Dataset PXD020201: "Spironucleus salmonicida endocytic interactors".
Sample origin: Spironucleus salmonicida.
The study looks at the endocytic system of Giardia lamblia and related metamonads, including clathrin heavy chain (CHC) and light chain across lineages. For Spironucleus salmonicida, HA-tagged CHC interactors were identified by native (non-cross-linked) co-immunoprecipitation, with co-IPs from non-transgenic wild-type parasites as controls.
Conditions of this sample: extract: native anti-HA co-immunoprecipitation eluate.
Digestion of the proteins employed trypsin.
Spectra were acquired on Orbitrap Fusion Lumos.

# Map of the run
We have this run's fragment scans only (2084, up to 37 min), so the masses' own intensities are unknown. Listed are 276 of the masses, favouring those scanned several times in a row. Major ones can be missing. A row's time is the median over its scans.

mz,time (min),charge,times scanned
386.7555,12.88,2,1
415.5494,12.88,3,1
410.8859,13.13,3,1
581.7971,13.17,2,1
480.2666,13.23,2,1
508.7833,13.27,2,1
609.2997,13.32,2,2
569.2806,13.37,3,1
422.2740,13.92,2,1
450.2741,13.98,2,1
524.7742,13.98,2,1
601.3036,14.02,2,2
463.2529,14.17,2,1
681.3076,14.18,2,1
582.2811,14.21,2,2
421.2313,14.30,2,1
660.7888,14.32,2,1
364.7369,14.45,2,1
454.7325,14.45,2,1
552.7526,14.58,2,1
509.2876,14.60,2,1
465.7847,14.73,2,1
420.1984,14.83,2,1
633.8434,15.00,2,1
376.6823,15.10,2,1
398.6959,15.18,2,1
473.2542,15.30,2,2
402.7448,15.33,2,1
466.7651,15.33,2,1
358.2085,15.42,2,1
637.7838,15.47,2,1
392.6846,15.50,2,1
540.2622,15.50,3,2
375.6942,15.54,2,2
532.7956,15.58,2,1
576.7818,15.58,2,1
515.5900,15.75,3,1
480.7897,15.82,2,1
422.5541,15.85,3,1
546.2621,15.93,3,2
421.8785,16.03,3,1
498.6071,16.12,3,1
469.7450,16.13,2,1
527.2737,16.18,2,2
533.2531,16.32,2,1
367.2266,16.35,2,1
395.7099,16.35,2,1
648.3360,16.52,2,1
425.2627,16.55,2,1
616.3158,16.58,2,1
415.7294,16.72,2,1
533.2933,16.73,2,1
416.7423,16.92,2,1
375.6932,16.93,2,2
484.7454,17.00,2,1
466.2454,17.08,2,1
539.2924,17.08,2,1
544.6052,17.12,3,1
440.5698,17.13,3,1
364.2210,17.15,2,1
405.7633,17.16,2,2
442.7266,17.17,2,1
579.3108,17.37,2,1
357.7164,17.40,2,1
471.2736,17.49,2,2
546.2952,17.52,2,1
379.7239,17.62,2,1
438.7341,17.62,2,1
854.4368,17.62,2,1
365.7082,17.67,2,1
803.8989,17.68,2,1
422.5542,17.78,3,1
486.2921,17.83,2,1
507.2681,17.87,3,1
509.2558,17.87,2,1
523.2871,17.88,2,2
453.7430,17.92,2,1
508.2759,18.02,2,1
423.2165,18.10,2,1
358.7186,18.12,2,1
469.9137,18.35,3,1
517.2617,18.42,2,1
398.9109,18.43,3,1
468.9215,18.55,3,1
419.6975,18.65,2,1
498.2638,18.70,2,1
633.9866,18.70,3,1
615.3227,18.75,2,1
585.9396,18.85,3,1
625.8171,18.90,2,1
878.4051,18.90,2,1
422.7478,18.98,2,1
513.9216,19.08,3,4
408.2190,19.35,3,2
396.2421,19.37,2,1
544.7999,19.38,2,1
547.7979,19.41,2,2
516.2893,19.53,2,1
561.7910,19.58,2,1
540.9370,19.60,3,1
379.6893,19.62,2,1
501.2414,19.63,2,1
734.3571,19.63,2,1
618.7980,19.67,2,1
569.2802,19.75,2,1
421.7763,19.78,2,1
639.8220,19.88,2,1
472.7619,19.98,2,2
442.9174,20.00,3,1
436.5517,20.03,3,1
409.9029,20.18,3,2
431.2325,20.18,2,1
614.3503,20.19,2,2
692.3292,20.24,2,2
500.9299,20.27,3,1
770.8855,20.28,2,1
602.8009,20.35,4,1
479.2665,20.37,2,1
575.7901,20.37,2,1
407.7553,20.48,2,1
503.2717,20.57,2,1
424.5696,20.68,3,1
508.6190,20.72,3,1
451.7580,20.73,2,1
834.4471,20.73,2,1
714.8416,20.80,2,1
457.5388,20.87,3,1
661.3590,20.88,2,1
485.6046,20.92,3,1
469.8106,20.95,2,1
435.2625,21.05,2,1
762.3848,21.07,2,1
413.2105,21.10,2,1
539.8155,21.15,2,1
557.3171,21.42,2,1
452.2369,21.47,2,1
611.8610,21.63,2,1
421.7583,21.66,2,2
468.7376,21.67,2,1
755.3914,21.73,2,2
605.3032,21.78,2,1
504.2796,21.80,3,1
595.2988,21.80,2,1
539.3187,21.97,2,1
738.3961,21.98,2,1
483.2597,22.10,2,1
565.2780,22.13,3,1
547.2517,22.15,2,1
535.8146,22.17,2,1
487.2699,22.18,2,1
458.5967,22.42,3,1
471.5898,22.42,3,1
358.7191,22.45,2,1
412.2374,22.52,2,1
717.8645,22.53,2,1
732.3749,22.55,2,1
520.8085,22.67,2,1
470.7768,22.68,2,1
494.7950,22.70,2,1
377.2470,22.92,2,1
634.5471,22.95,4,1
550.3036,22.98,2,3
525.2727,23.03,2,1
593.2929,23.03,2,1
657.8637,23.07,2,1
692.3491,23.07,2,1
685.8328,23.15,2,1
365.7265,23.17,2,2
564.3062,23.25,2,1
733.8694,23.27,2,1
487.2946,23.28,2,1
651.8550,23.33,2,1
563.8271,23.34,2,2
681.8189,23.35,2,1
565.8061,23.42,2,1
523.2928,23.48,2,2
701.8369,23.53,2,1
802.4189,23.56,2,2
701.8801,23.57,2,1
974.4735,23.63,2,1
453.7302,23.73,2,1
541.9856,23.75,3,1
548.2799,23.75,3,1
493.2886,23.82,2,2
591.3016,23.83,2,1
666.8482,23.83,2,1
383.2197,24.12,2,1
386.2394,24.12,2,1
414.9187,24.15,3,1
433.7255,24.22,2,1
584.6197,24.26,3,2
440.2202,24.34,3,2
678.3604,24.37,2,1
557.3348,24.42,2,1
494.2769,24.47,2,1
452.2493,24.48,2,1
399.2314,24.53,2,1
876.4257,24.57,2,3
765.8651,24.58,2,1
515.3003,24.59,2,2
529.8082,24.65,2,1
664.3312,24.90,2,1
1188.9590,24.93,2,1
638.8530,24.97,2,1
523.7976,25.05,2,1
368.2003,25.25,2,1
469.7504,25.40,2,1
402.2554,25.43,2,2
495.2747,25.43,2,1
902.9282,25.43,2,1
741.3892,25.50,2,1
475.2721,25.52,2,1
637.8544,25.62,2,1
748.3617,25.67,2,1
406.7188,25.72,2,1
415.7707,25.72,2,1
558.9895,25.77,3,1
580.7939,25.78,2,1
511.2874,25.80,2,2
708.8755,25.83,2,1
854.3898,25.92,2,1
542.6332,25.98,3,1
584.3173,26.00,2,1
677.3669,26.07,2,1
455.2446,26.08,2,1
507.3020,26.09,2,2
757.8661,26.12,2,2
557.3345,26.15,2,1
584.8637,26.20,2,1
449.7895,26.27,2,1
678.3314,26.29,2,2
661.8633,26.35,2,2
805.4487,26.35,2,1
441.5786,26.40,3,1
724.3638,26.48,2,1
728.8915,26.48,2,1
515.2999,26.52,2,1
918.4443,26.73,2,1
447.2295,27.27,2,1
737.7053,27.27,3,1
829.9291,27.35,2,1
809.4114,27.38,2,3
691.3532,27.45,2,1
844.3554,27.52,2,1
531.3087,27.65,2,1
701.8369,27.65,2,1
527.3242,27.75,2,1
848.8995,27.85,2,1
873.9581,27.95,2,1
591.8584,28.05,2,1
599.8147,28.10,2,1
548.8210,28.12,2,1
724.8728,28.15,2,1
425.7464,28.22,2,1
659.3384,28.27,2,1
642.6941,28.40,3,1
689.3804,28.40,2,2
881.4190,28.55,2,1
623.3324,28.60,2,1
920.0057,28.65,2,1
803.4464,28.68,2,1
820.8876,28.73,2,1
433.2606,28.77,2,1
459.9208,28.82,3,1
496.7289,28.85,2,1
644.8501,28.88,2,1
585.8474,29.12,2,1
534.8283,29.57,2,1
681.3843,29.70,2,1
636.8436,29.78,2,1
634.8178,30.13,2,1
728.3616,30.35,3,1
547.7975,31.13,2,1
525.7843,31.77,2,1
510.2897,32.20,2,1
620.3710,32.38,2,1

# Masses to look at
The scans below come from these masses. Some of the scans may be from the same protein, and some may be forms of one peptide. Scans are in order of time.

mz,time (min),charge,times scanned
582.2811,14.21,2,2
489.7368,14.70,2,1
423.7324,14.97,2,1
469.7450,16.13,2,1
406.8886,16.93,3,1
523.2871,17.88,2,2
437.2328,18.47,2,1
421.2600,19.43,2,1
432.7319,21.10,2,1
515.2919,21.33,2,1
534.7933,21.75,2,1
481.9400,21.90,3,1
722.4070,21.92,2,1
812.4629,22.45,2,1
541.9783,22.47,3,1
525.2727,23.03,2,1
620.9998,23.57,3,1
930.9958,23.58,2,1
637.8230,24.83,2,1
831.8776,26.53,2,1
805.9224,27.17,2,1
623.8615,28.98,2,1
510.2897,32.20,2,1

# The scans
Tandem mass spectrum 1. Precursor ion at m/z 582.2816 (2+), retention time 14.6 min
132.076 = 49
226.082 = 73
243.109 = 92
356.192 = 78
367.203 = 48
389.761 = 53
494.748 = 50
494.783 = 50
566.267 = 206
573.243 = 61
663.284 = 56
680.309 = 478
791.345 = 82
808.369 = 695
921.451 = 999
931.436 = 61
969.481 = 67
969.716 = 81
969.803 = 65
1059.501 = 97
Rank 1: NQLQNYNNR
Assignment confidence: very strong
Annotation:
566.267  y4+
680.309  y5+
808.369  y6+
921.451  y7+
243.109  b2+
356.192  b3+
663.284  y5-NH3+
791.345  y6-NH3+
226.082  b2-NH3+

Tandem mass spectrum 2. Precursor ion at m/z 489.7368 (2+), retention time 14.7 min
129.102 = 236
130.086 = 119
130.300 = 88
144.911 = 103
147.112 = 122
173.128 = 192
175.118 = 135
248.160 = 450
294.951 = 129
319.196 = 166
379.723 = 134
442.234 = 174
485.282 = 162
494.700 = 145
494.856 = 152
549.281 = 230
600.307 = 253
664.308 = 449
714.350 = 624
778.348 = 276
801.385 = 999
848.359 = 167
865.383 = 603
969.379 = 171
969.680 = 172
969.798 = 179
Rank 1: LSNDM(+15.99)NLR
Assignment confidence: very strong
Annotation:
175.118  y1+
549.281  y4+
664.308  y5+
778.348  y6+
865.383  y7+
485.282  y4-CH4SO+
600.307  y5-CH4SO+
714.350  y6-CH4SO+
801.385  y7-CH4SO+
848.359  y7-NH3+
173.128  a2+

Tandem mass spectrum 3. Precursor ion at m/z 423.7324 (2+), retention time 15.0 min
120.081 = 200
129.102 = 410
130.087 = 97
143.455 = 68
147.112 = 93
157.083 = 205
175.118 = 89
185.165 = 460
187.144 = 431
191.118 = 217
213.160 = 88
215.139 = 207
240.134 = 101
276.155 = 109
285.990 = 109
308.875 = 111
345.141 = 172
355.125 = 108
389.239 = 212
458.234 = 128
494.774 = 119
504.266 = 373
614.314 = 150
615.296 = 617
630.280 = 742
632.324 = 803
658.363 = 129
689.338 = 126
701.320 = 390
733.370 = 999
Rank 1: LTQDIEK
Assignment confidence: very strong
Annotation:
147.112  y1+
276.155  y2+
389.239  y3+
504.266  y4+
632.324  y5+
733.370  y6+
215.139  b2+
129.102  y1-H2O+
130.087  y1-NH3+
614.314  y5-H2O+
615.296  y5-NH3+
187.144  a2+
345.141  TQD internal

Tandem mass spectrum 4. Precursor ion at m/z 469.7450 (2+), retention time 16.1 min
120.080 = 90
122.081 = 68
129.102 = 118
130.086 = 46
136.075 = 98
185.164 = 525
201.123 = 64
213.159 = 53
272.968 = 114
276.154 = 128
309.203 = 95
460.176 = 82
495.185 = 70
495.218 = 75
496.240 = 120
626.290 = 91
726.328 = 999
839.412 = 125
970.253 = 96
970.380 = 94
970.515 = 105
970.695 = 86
Rank 1: VITEGYEK
Assignment confidence: very strong
Annotation:
276.154  y2+
496.240  y4+
726.328  y6+
839.412  y7+
213.159  b2+
129.102  y1-H2O+
130.086  y1-NH3+
185.164  a2+
136.075  imm Y

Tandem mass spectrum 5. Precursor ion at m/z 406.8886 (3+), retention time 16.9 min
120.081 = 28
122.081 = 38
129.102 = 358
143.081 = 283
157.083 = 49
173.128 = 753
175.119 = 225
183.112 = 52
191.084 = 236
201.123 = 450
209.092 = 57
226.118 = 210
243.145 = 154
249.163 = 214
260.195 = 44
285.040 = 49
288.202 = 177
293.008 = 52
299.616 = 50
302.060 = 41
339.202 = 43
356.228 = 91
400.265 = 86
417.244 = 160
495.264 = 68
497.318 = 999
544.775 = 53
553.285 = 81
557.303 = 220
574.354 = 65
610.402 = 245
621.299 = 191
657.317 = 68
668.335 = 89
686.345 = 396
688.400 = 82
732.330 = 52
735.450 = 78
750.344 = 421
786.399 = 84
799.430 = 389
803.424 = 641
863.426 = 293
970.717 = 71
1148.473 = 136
Rank 1: LNKIEGM(+15.99)EIR
Assignment confidence: very strong
Annotation:
175.119  y1+
288.202  y2+
417.244  y3+
621.299  y5+
750.344  y6+
863.426  y7+
553.285  y9++
356.228  b3+
557.303  y5-CH4SO+
686.345  y6-CH4SO+
732.330  y6-H2O+
799.430  y7-CH4SO+
544.775  y9-NH3++
339.202  b3-NH3+

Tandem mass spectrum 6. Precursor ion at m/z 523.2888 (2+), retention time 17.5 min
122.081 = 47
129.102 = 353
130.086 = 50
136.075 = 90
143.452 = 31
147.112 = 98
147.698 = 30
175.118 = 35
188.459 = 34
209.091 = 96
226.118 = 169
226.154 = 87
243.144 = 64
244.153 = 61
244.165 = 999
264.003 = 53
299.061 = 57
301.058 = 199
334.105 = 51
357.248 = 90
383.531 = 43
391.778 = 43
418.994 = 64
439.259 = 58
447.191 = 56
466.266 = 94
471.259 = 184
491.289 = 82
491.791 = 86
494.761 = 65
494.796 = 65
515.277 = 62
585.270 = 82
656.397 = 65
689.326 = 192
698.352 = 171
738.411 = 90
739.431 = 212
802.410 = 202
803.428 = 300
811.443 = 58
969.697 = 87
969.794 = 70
Rank 1: NKM(+15.99)DAILPK
Assignment confidence: very strong
Annotation:
147.112  y1+
244.165  y2+
357.248  y3+
656.397  y6+
803.428  y7+
466.266  y8++
243.144  b2+
689.326  b6+
802.410  b7+
129.102  y1-H2O+
130.086  y1-NH3+
226.154  y2-H2O+
739.431  y7-CH4SO+
226.118  b2-NH3+
738.411  b7-CH4SO+
491.289  precursor-CH4SO++
334.105  M(+15.99)DA internal
447.191  M(+15.99)DAI internal
491.791  precursor-CH4SO++ M+1

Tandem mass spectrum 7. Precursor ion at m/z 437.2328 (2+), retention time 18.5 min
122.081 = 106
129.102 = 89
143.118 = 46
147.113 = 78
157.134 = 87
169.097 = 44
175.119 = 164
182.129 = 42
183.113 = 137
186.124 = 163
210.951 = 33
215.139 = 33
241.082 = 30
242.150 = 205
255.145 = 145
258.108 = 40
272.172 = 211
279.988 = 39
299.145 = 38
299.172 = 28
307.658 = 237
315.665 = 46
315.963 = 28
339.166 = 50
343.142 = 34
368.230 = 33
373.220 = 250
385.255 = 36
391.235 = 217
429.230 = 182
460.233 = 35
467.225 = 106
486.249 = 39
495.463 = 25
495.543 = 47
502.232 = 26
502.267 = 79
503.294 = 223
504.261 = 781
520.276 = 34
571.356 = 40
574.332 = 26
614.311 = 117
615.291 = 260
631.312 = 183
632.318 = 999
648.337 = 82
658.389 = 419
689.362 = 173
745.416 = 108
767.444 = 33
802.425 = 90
Rank 1: AGIQMTPR
Assignment confidence: very strong
Annotation:
175.119  y1+
272.172  y2+
373.220  y3+
504.261  y4+
632.318  y5+
802.425  y7+
242.150  b3+
255.145  y2-NH3+
486.249  y4-H2O+
614.311  y5-H2O+
615.291  y5-NH3+
307.658  y5-H2O++
299.172  GIQ internal

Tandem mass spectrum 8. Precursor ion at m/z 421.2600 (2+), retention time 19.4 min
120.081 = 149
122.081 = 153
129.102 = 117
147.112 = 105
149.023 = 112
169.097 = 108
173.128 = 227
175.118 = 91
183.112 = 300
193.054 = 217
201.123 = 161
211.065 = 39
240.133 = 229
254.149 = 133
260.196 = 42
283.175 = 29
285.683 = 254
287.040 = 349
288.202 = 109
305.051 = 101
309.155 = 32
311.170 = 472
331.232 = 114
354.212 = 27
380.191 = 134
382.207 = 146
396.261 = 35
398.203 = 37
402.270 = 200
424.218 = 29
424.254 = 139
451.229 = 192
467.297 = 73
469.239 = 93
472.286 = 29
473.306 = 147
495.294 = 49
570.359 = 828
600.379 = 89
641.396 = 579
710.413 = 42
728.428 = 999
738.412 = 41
Rank 1: ISAPAAAIK
Assignment confidence: very strong
Annotation:
147.112  y1+
260.196  y2+
331.232  y3+
402.270  y4+
473.306  y5+
570.359  y6+
285.683  y6++
641.396  y7+
728.428  y8+
201.123  b2+
129.102  y1-H2O+
710.413  y8-H2O+
183.112  b2-H2O+
254.149  b3-H2O+
173.128  a2+
169.097  AP internal
240.133  APA internal
311.170  APAA internal
424.254  PAAAI internal

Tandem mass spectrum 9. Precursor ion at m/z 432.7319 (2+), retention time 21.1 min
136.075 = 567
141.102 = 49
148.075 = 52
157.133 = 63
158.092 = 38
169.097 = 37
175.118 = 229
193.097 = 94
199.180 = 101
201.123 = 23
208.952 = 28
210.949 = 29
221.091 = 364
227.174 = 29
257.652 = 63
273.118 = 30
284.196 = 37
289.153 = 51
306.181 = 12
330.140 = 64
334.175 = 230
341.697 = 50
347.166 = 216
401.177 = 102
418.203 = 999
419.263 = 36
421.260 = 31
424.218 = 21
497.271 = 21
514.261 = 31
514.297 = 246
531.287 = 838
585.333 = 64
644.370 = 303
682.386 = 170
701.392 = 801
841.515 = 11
Rank 1: YGLIAGDR
Assignment confidence: very strong
Annotation:
175.118  y1+
347.166  y3+
418.203  y4+
531.287  y5+
644.370  y6+
701.392  y7+
221.091  b2+
334.175  b3+
158.092  y1-NH3+
273.118  y2-NH3+
330.140  y3-NH3+
401.177  y4-NH3+
514.261  y5-NH3+
193.097  a2+
306.181  a3+
424.218  precursor-NH3++
199.180  LI-CO internal
227.174  LI internal
284.196  GLI internal
136.075  imm Y

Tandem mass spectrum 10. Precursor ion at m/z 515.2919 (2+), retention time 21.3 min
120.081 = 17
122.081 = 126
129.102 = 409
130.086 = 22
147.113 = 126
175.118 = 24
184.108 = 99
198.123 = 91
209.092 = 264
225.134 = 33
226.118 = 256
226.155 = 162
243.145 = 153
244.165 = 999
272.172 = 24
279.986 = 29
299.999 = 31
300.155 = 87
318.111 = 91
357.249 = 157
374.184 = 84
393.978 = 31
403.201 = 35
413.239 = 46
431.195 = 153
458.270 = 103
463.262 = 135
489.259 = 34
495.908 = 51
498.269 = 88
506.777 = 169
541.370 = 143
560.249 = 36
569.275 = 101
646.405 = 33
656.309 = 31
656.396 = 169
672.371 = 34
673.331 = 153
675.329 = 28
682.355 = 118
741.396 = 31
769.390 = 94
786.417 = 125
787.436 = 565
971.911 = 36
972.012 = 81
Against scan 6, the neutral mass is about 15.99 Da lighter. The peaks in common include scan 6's b2+, y1+, y2+, y3+ and y6+. Moved by the same mass, divided by the ion's charge: scan 6's b6+ to 673.331, b7+ to 786.417, y7+ to 787.436, y8++ to 458.270.
Rank 1: NKMDAILPK
Assignment confidence: very strong
Annotation:
147.113  y1+
244.165  y2+
357.249  y3+
541.370  y5+
656.396  y6+
787.436  y7+
458.270  y8++
243.145  b2+
374.184  b3+
560.249  b5+
673.331  b6+
786.417  b7+
129.102  y1-H2O+
130.086  y1-NH3+
226.155  y2-H2O+
225.134  b2-H2O+
226.118  b2-NH3+
656.309  b6-NH3+
769.390  b7-NH3+
506.777  precursor-NH3++
300.155  DAI internal
318.111  MDA internal
413.239  DAIL internal
431.195  MDAI internal

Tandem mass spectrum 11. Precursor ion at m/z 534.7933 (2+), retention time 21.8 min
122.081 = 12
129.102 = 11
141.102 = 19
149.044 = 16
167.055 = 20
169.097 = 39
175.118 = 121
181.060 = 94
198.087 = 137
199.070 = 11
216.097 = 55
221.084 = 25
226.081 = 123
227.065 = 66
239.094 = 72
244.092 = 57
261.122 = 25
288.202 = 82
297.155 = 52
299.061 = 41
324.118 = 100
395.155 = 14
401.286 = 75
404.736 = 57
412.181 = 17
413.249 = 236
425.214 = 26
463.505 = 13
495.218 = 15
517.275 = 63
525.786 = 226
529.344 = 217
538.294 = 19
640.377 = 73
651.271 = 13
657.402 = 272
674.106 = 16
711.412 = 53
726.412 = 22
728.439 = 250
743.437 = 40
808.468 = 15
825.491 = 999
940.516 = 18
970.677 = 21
Rank 1: QDPAQQILR
Assignment confidence: very strong
Annotation:
175.118  y1+
288.202  y2+
401.286  y3+
529.344  y4+
657.402  y5+
728.439  y6+
825.491  y7+
413.249  y7++
940.516  y8+
244.092  b2+
412.181  b4+
640.377  y5-NH3+
711.412  y6-NH3+
808.468  y7-NH3+
404.736  y7-NH3++
226.081  b2-H2O+
227.065  b2-NH3+
324.118  b3-NH3+
395.155  b4-NH3+
651.271  b6-NH3+
216.097  a2+
525.786  precursor-H2O++
141.102  PA-CO internal
169.097  PA internal
297.155  PAQ internal
425.214  PAQQ internal
538.294  PAQQI internal

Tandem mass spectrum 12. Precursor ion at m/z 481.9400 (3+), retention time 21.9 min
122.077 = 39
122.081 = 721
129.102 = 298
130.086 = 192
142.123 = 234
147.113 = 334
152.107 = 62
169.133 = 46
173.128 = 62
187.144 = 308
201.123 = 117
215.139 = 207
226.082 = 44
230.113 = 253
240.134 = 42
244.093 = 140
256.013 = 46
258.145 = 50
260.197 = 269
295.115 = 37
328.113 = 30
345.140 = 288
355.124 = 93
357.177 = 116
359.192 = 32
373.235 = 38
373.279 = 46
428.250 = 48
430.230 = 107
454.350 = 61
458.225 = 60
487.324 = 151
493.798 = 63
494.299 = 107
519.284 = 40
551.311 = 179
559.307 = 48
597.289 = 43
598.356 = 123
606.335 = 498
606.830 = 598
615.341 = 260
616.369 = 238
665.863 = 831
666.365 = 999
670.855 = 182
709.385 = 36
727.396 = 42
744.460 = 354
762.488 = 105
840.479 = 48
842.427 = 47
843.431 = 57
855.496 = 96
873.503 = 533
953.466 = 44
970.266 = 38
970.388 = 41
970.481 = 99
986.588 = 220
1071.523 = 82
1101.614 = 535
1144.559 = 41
Relative to scan 3, the neutral mass is about 597.35 Da heavier. Recurring here: that scan's b2+ and y1+. Shifted by that mass: that scan's y2+ to 873.503 (y7+ here), y3+ to 986.588 (y8+ here), y4+ to 1101.614 (y9+ here).
Rank 1: LTQDIEKENLLK
Assignment confidence: very strong
Annotation:
147.113  y1+
260.197  y2+
373.279  y3+
187.144  y3++
487.324  y4+
616.369  y5+
744.460  y6+
873.503  y7+
986.588  y8+
493.798  y8++
1101.614  y9+
551.311  y9++
615.341  y10++
665.863  y11++
215.139  b2+
458.225  b4+
1071.523  b9+
129.102  y1-H2O+
130.086  y1-NH3+
598.356  y5-H2O+
855.496  y7-H2O+
428.250  y7-H2O++
606.335  y10-H2O++
606.830  y10-NH3++
430.230  a4+
230.113  TQ internal
240.134  EK-H2O internal
244.093  QD internal
258.145  EK internal
345.140  TQD internal
357.177  QDI internal
666.365  y11++ M+1

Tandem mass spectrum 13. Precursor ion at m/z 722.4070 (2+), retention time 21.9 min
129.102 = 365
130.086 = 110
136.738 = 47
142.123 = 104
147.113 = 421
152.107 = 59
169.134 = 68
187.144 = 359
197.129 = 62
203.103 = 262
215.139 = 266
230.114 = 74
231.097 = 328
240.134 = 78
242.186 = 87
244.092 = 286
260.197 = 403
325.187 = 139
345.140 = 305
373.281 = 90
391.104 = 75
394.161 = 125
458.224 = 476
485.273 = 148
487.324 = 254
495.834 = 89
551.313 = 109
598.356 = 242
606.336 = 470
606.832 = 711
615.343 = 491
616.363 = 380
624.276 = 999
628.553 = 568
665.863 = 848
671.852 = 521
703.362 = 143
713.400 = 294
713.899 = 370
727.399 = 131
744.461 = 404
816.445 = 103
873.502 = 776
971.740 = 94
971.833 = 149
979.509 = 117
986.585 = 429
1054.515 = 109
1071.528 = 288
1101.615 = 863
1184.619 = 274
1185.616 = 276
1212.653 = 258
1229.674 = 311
The same neutral mass as scan 12, in a different charge state and at about the same time. Shared peaks include that scan's y5+, y6+, y7+, y8+, y9+, y9++, y10++ and y11++.
Rank 1: LTQDIEKENLLK
Assignment confidence: very strong
Annotation:
147.113  y1+
260.197  y2+
373.281  y3+
487.324  y4+
616.363  y5+
744.461  y6+
873.502  y7+
986.585  y8+
1101.615  y9+
551.313  y9++
1229.674  y10+
615.343  y10++
665.863  y11++
215.139  b2+
458.224  b4+
1071.528  b9+
1184.619  b10+
129.102  y1-H2O+
130.086  y1-NH3+
242.186  y2-H2O+
598.356  y5-H2O+
1212.653  y10-NH3+
606.336  y10-H2O++
606.832  y10-NH3++
197.129  b2-H2O+
325.187  b3-H2O+
187.144  a2+
713.400  precursor-H2O++
713.899  precursor-NH3++
230.114  TQ internal
244.092  QD internal
345.140  TQD internal
485.273  KENL internal
1185.616  b10+ M+1

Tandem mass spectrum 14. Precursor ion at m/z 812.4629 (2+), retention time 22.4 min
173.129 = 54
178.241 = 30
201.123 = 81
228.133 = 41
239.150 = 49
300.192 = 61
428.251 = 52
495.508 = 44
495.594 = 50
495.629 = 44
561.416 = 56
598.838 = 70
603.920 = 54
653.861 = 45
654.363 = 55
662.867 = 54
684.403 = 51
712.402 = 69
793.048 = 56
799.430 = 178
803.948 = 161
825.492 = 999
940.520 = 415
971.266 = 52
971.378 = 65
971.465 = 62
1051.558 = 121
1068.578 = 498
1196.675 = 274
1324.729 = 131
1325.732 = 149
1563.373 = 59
Against scan 11, the neutral mass is about 555.34 Da heavier. Shared peaks include that scan's y7+ and y8+. Shifted by that mass: scan 11's b2+ to 799.430 (b7+ here).
Rank 1: SLVQKQDPAQQILR
Assignment confidence: strong
Annotation:
825.492  y7+
940.520  y8+
1068.578  y9+
1196.675  y10+
598.838  y10++
1324.729  y11+
662.867  y11++
712.402  y12++
201.123  b2+
300.192  b3+
428.251  b4+
684.403  b6+
799.430  b7+
1051.558  y9-NH3+
653.861  y11-H2O++
173.129  a2+
803.948  precursor-NH3++
228.133  VQ internal
654.363  y11-H2O++ M+1
1325.732  y11+ M+1

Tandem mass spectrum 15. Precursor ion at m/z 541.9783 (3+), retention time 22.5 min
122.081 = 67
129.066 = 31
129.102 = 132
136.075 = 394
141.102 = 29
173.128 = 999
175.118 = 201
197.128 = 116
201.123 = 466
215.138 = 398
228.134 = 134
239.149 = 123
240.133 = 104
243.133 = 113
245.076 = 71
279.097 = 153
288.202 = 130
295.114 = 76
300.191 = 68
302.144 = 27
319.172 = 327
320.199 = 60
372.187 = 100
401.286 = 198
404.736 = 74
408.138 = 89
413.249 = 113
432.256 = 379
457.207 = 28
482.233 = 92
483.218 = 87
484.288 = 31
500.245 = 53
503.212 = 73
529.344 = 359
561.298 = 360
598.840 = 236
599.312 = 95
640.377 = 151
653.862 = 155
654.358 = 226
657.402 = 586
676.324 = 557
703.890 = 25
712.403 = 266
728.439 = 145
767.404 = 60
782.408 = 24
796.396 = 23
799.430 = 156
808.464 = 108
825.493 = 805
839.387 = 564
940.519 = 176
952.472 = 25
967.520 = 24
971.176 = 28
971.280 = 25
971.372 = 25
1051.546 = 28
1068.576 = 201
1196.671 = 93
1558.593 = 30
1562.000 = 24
The same neutral mass as scan 14, in a different charge state and at about the same time. Shared peaks include scan 14's b3+, b7+, y7+, y8+, y9+, y10+, y10++ and y12++.
Rank 1: SLVQKQDPAQQILR
Assignment confidence: very strong
Annotation:
175.118  y1+
288.202  y2+
401.286  y3+
529.344  y4+
657.402  y5+
728.439  y6+
825.493  y7+
413.249  y7++
940.519  y8+
1068.576  y9+
1196.671  y10+
598.840  y10++
712.403  y12++
201.123  b2+
300.191  b3+
799.430  b7+
967.520  b9+
640.377  y5-NH3+
808.464  y7-NH3+
404.736  y7-NH3++
1051.546  y9-NH3+
653.862  y11-H2O++
654.358  y11-NH3++
703.890  y12-NH3++
782.408  b7-NH3+
173.128  a2+
228.134  VQ internal
372.187  KQD internal
484.288  VQKQ internal
500.245  QKQD internal
Probable second peptide in the scan: ELYDEISGR (2+), giving b2+ 243.133, y3+ 319.172, y4+ 432.256, y5+ 561.298, y6+ 676.324, y7+ 839.387, y8+ 952.472

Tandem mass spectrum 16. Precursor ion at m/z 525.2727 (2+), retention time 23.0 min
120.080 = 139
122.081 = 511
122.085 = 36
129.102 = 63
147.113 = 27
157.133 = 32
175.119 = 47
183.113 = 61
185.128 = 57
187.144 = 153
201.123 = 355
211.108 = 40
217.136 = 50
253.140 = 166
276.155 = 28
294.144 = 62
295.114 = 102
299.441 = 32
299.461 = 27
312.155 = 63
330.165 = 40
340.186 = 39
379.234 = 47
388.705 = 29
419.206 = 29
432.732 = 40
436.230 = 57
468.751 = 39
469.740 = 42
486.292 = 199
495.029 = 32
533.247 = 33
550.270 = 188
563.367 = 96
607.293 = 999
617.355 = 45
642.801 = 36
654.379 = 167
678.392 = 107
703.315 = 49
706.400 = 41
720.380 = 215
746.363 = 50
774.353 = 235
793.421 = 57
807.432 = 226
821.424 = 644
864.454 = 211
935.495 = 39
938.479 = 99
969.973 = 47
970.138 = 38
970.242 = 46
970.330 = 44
Rank 1: EVTLGNFNR
Assignment confidence: very strong
Annotation:
175.119  y1+
436.230  y3+
550.270  y4+
607.293  y5+
720.380  y6+
821.424  y7+
330.165  b3+
419.206  y3-NH3+
533.247  y4-NH3+
211.108  b2-H2O+
312.155  b3-H2O+
201.123  a2+
120.080  imm F

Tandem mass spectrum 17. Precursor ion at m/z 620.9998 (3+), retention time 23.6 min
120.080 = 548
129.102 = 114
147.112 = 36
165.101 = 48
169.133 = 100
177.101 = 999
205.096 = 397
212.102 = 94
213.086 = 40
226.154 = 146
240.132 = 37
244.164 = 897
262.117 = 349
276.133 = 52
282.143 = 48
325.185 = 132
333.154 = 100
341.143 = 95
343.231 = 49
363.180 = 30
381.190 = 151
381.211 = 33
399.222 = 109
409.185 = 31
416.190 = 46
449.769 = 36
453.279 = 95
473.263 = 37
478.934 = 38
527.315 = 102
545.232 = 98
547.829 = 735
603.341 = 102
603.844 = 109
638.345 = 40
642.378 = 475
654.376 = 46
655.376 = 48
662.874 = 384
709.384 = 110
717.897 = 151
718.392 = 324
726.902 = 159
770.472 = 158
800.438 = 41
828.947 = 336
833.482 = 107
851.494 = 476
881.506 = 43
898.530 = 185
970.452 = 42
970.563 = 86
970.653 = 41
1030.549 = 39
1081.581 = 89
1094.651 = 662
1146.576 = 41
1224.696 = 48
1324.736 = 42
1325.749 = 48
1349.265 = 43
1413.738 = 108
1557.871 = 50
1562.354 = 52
Rank 1: GFGFQTEPVQKPTTVPK
Assignment confidence: very strong
Annotation:
147.112  y1+
244.164  y2+
343.231  y3+
642.378  y6+
770.472  y7+
898.530  y8+
449.769  y8++
1094.651  y10+
547.829  y10++
1324.736  y12+
662.874  y12++
726.902  y13++
800.438  y14++
828.947  y15++
205.096  b2+
262.117  b3+
409.185  b4+
129.102  y1-H2O+
226.154  y2-H2O+
527.315  y5-H2O+
881.506  y8-NH3+
603.341  y11-H2O++
717.897  y13-H2O++
718.392  y13-NH3++
177.101  a2+
381.190  a4+
276.133  FQ internal
325.185  PVQ internal
333.154  GFQ internal
399.222  PTTV internal
453.279  PVQK internal
120.080  imm F
603.844  y11-H2O++ M+1
1325.749  y12+ M+1

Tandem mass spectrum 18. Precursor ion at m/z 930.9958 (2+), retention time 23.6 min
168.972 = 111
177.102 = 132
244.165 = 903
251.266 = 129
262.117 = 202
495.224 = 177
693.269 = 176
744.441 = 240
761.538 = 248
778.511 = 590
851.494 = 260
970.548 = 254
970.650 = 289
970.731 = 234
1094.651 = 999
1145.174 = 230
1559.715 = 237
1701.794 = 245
Same neutral mass as scan 17, at another charge and at about the same time. Recurring here: that scan's b3+, y2+ and y10+.
Rank 1: GFGFQTEPVQKPTTVPK
Assignment confidence: weak
Annotation:
244.165  y2+
1094.651  y10+
262.117  b3+
177.102  a2+

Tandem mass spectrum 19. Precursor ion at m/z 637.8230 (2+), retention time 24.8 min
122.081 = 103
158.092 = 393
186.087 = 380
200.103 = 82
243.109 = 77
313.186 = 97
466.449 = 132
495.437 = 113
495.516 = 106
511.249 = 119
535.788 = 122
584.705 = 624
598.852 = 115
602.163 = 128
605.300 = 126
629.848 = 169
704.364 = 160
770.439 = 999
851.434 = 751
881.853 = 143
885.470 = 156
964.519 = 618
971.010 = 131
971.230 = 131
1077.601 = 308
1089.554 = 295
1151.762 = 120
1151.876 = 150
Rank 1: NAGFDPQDAVLK
Assignment confidence: strong
Annotation:
770.439  y7+
885.470  y8+
1089.554  y10+
186.087  b2+
243.109  b3+
158.092  a2+
511.249  PQDAV internal

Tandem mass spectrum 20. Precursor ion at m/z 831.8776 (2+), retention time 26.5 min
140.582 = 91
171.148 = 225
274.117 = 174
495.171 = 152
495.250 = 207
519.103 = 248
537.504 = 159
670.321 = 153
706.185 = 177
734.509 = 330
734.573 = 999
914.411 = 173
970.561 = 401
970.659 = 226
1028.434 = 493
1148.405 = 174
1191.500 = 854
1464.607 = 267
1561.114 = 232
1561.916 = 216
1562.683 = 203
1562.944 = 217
Rank 1: VVSWYDNEMGYATK
Assignment confidence: strong
Annotation:
670.321  y6+
1028.434  y9+
1191.500  y10+
1464.607  y12+
171.148  a2+

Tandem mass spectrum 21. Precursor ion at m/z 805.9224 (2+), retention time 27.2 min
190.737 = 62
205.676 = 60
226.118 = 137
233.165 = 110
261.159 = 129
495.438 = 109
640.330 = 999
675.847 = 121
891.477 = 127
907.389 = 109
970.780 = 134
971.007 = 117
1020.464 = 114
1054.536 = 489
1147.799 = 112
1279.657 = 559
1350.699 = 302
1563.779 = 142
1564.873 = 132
Rank 1: IFAPQYNSTDTLIK
Assignment confidence: strong
Annotation:
891.477  y8+
1054.536  y9+
1279.657  y11+
640.330  y11++
1350.699  y12+
675.847  y12++
261.159  b2+
233.165  a2+
226.118  PQ internal

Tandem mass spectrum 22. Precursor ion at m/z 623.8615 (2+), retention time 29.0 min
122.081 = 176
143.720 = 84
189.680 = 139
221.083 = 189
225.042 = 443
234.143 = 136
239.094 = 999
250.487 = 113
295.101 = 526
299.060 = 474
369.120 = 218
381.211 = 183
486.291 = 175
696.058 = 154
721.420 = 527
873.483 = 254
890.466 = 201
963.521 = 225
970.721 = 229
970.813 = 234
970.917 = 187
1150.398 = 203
Rank 1: LGLNQVQIFSK
Assignment confidence: strong
Annotation:
234.143  y2+
381.211  y3+
721.420  y6+
963.521  y8+

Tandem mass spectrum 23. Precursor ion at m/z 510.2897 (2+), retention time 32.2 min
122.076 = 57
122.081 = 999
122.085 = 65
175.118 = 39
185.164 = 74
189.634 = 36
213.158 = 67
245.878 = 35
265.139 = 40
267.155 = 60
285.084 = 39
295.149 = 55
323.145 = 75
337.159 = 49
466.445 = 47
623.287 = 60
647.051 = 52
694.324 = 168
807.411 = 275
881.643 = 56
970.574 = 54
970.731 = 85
Rank 1: VIIAWFDR
Assignment confidence: strong
Annotation:
175.118  y1+
623.287  y4+
694.324  y5+
807.411  y6+
213.158  b2+
185.164  a2+

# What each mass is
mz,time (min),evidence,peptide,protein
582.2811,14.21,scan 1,NQLQNYNNR,Transmembrane protein (V6LNA0)
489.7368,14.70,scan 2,LSNDM(+15.99)NLR,Transmembrane protein (V6LNA0)
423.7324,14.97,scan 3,LTQDIEK,Uncharacterized protein (V6LM35)
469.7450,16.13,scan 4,VITEGYEK,TCP-1 chaperonin subunit zeta (V6LZ13)
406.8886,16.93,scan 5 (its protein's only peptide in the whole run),LNKIEGM(+15.99)EIR,Met-10+ protein (V6LAL5) (rests on one peptide)
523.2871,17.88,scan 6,NKM(+15.99)DAILPK,Elongation initiation factor 5C (A0A9P8M0J5)
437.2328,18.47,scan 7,AGIQMTPR,Glyceraldehyde-3-phosphate dehydrogenase (V6LPQ9)
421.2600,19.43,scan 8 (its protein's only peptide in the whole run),ISAPAAAIK,Actin (V6LRP2) (rests on one peptide)
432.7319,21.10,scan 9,YGLIAGDR,Elongation initiation factor 5C (A0A9P8M0J5)
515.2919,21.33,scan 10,NKMDAILPK,Elongation initiation factor 5C (A0A9P8M0J5)
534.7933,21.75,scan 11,QDPAQQILR,Uncharacterized protein (V6LM35)
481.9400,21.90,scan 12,LTQDIEKENLLK,Uncharacterized protein (V6LM35)
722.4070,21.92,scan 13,LTQDIEKENLLK,Uncharacterized protein (V6LM35)
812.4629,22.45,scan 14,SLVQKQDPAQQILR,Uncharacterized protein (V6LM35)
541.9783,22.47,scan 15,SLVQKQDPAQQILR,Uncharacterized protein (V6LM35)
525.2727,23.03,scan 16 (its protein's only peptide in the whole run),EVTLGNFNR,tyrosine--tRNA ligase (V6M4L0) (rests on one peptide)
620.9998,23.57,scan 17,GFGFQTEPVQKPTTVPK,Uncharacterized protein (V6LM35)
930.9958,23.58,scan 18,GFGFQTEPVQKPTTVPK (uncertain),"Uncharacterized protein (V6LM35), if the peptide is right"
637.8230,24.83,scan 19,NAGFDPQDAVLK,TCP-1 chaperonin subunit zeta (V6LZ13)
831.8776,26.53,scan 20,VVSWYDNEMGYATK,Glyceraldehyde-3-phosphate dehydrogenase (V6LPQ9)
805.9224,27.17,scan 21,IFAPQYNSTDTLIK,Transmembrane protein (V6LNA0)
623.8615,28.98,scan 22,LGLNQVQIFSK,Uncharacterized protein (V6LM35)
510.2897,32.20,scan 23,VIIAWFDR,Elongation initiation factor 5C (A0A9P8M0J5)

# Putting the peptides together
- Scans 1, 2 and 21: 3 peptides of Transmembrane protein (SS50377_14274, V6LNA0). These scans cover residues 35-48, 114-121 and 340-348 of its 436 residues.
- Scans 3, 11, 12, 13, 14, 15, 17 and 22: 6 peptides of Uncharacterized protein (SS50377_14318, V6LM35). These scans cover residues 2-18, 22-35, 60-71 and 130-140 of its 326 residues. Scan 18 may belong here too.
- Scans 4 and 19: 2 peptides of TCP-1 chaperonin subunit zeta (SS50377_10827, V6LZ13). These scans cover residues 118-125 and 457-468 of its 541 residues.
- Scans 6, 9, 10 and 23: 3 peptides of Elongation initiation factor 5C (SS50377_21202, A0A9P8M0J5). These scans cover residues 76-83, 120-128 and 354-361 of its 383 residues.
- Scans 7 and 20: 2 peptides of Glyceraldehyde-3-phosphate dehydrogenase (SS50377_13399, V6LPQ9). These scans cover residues 296-303 and 307-320 of its 332 residues.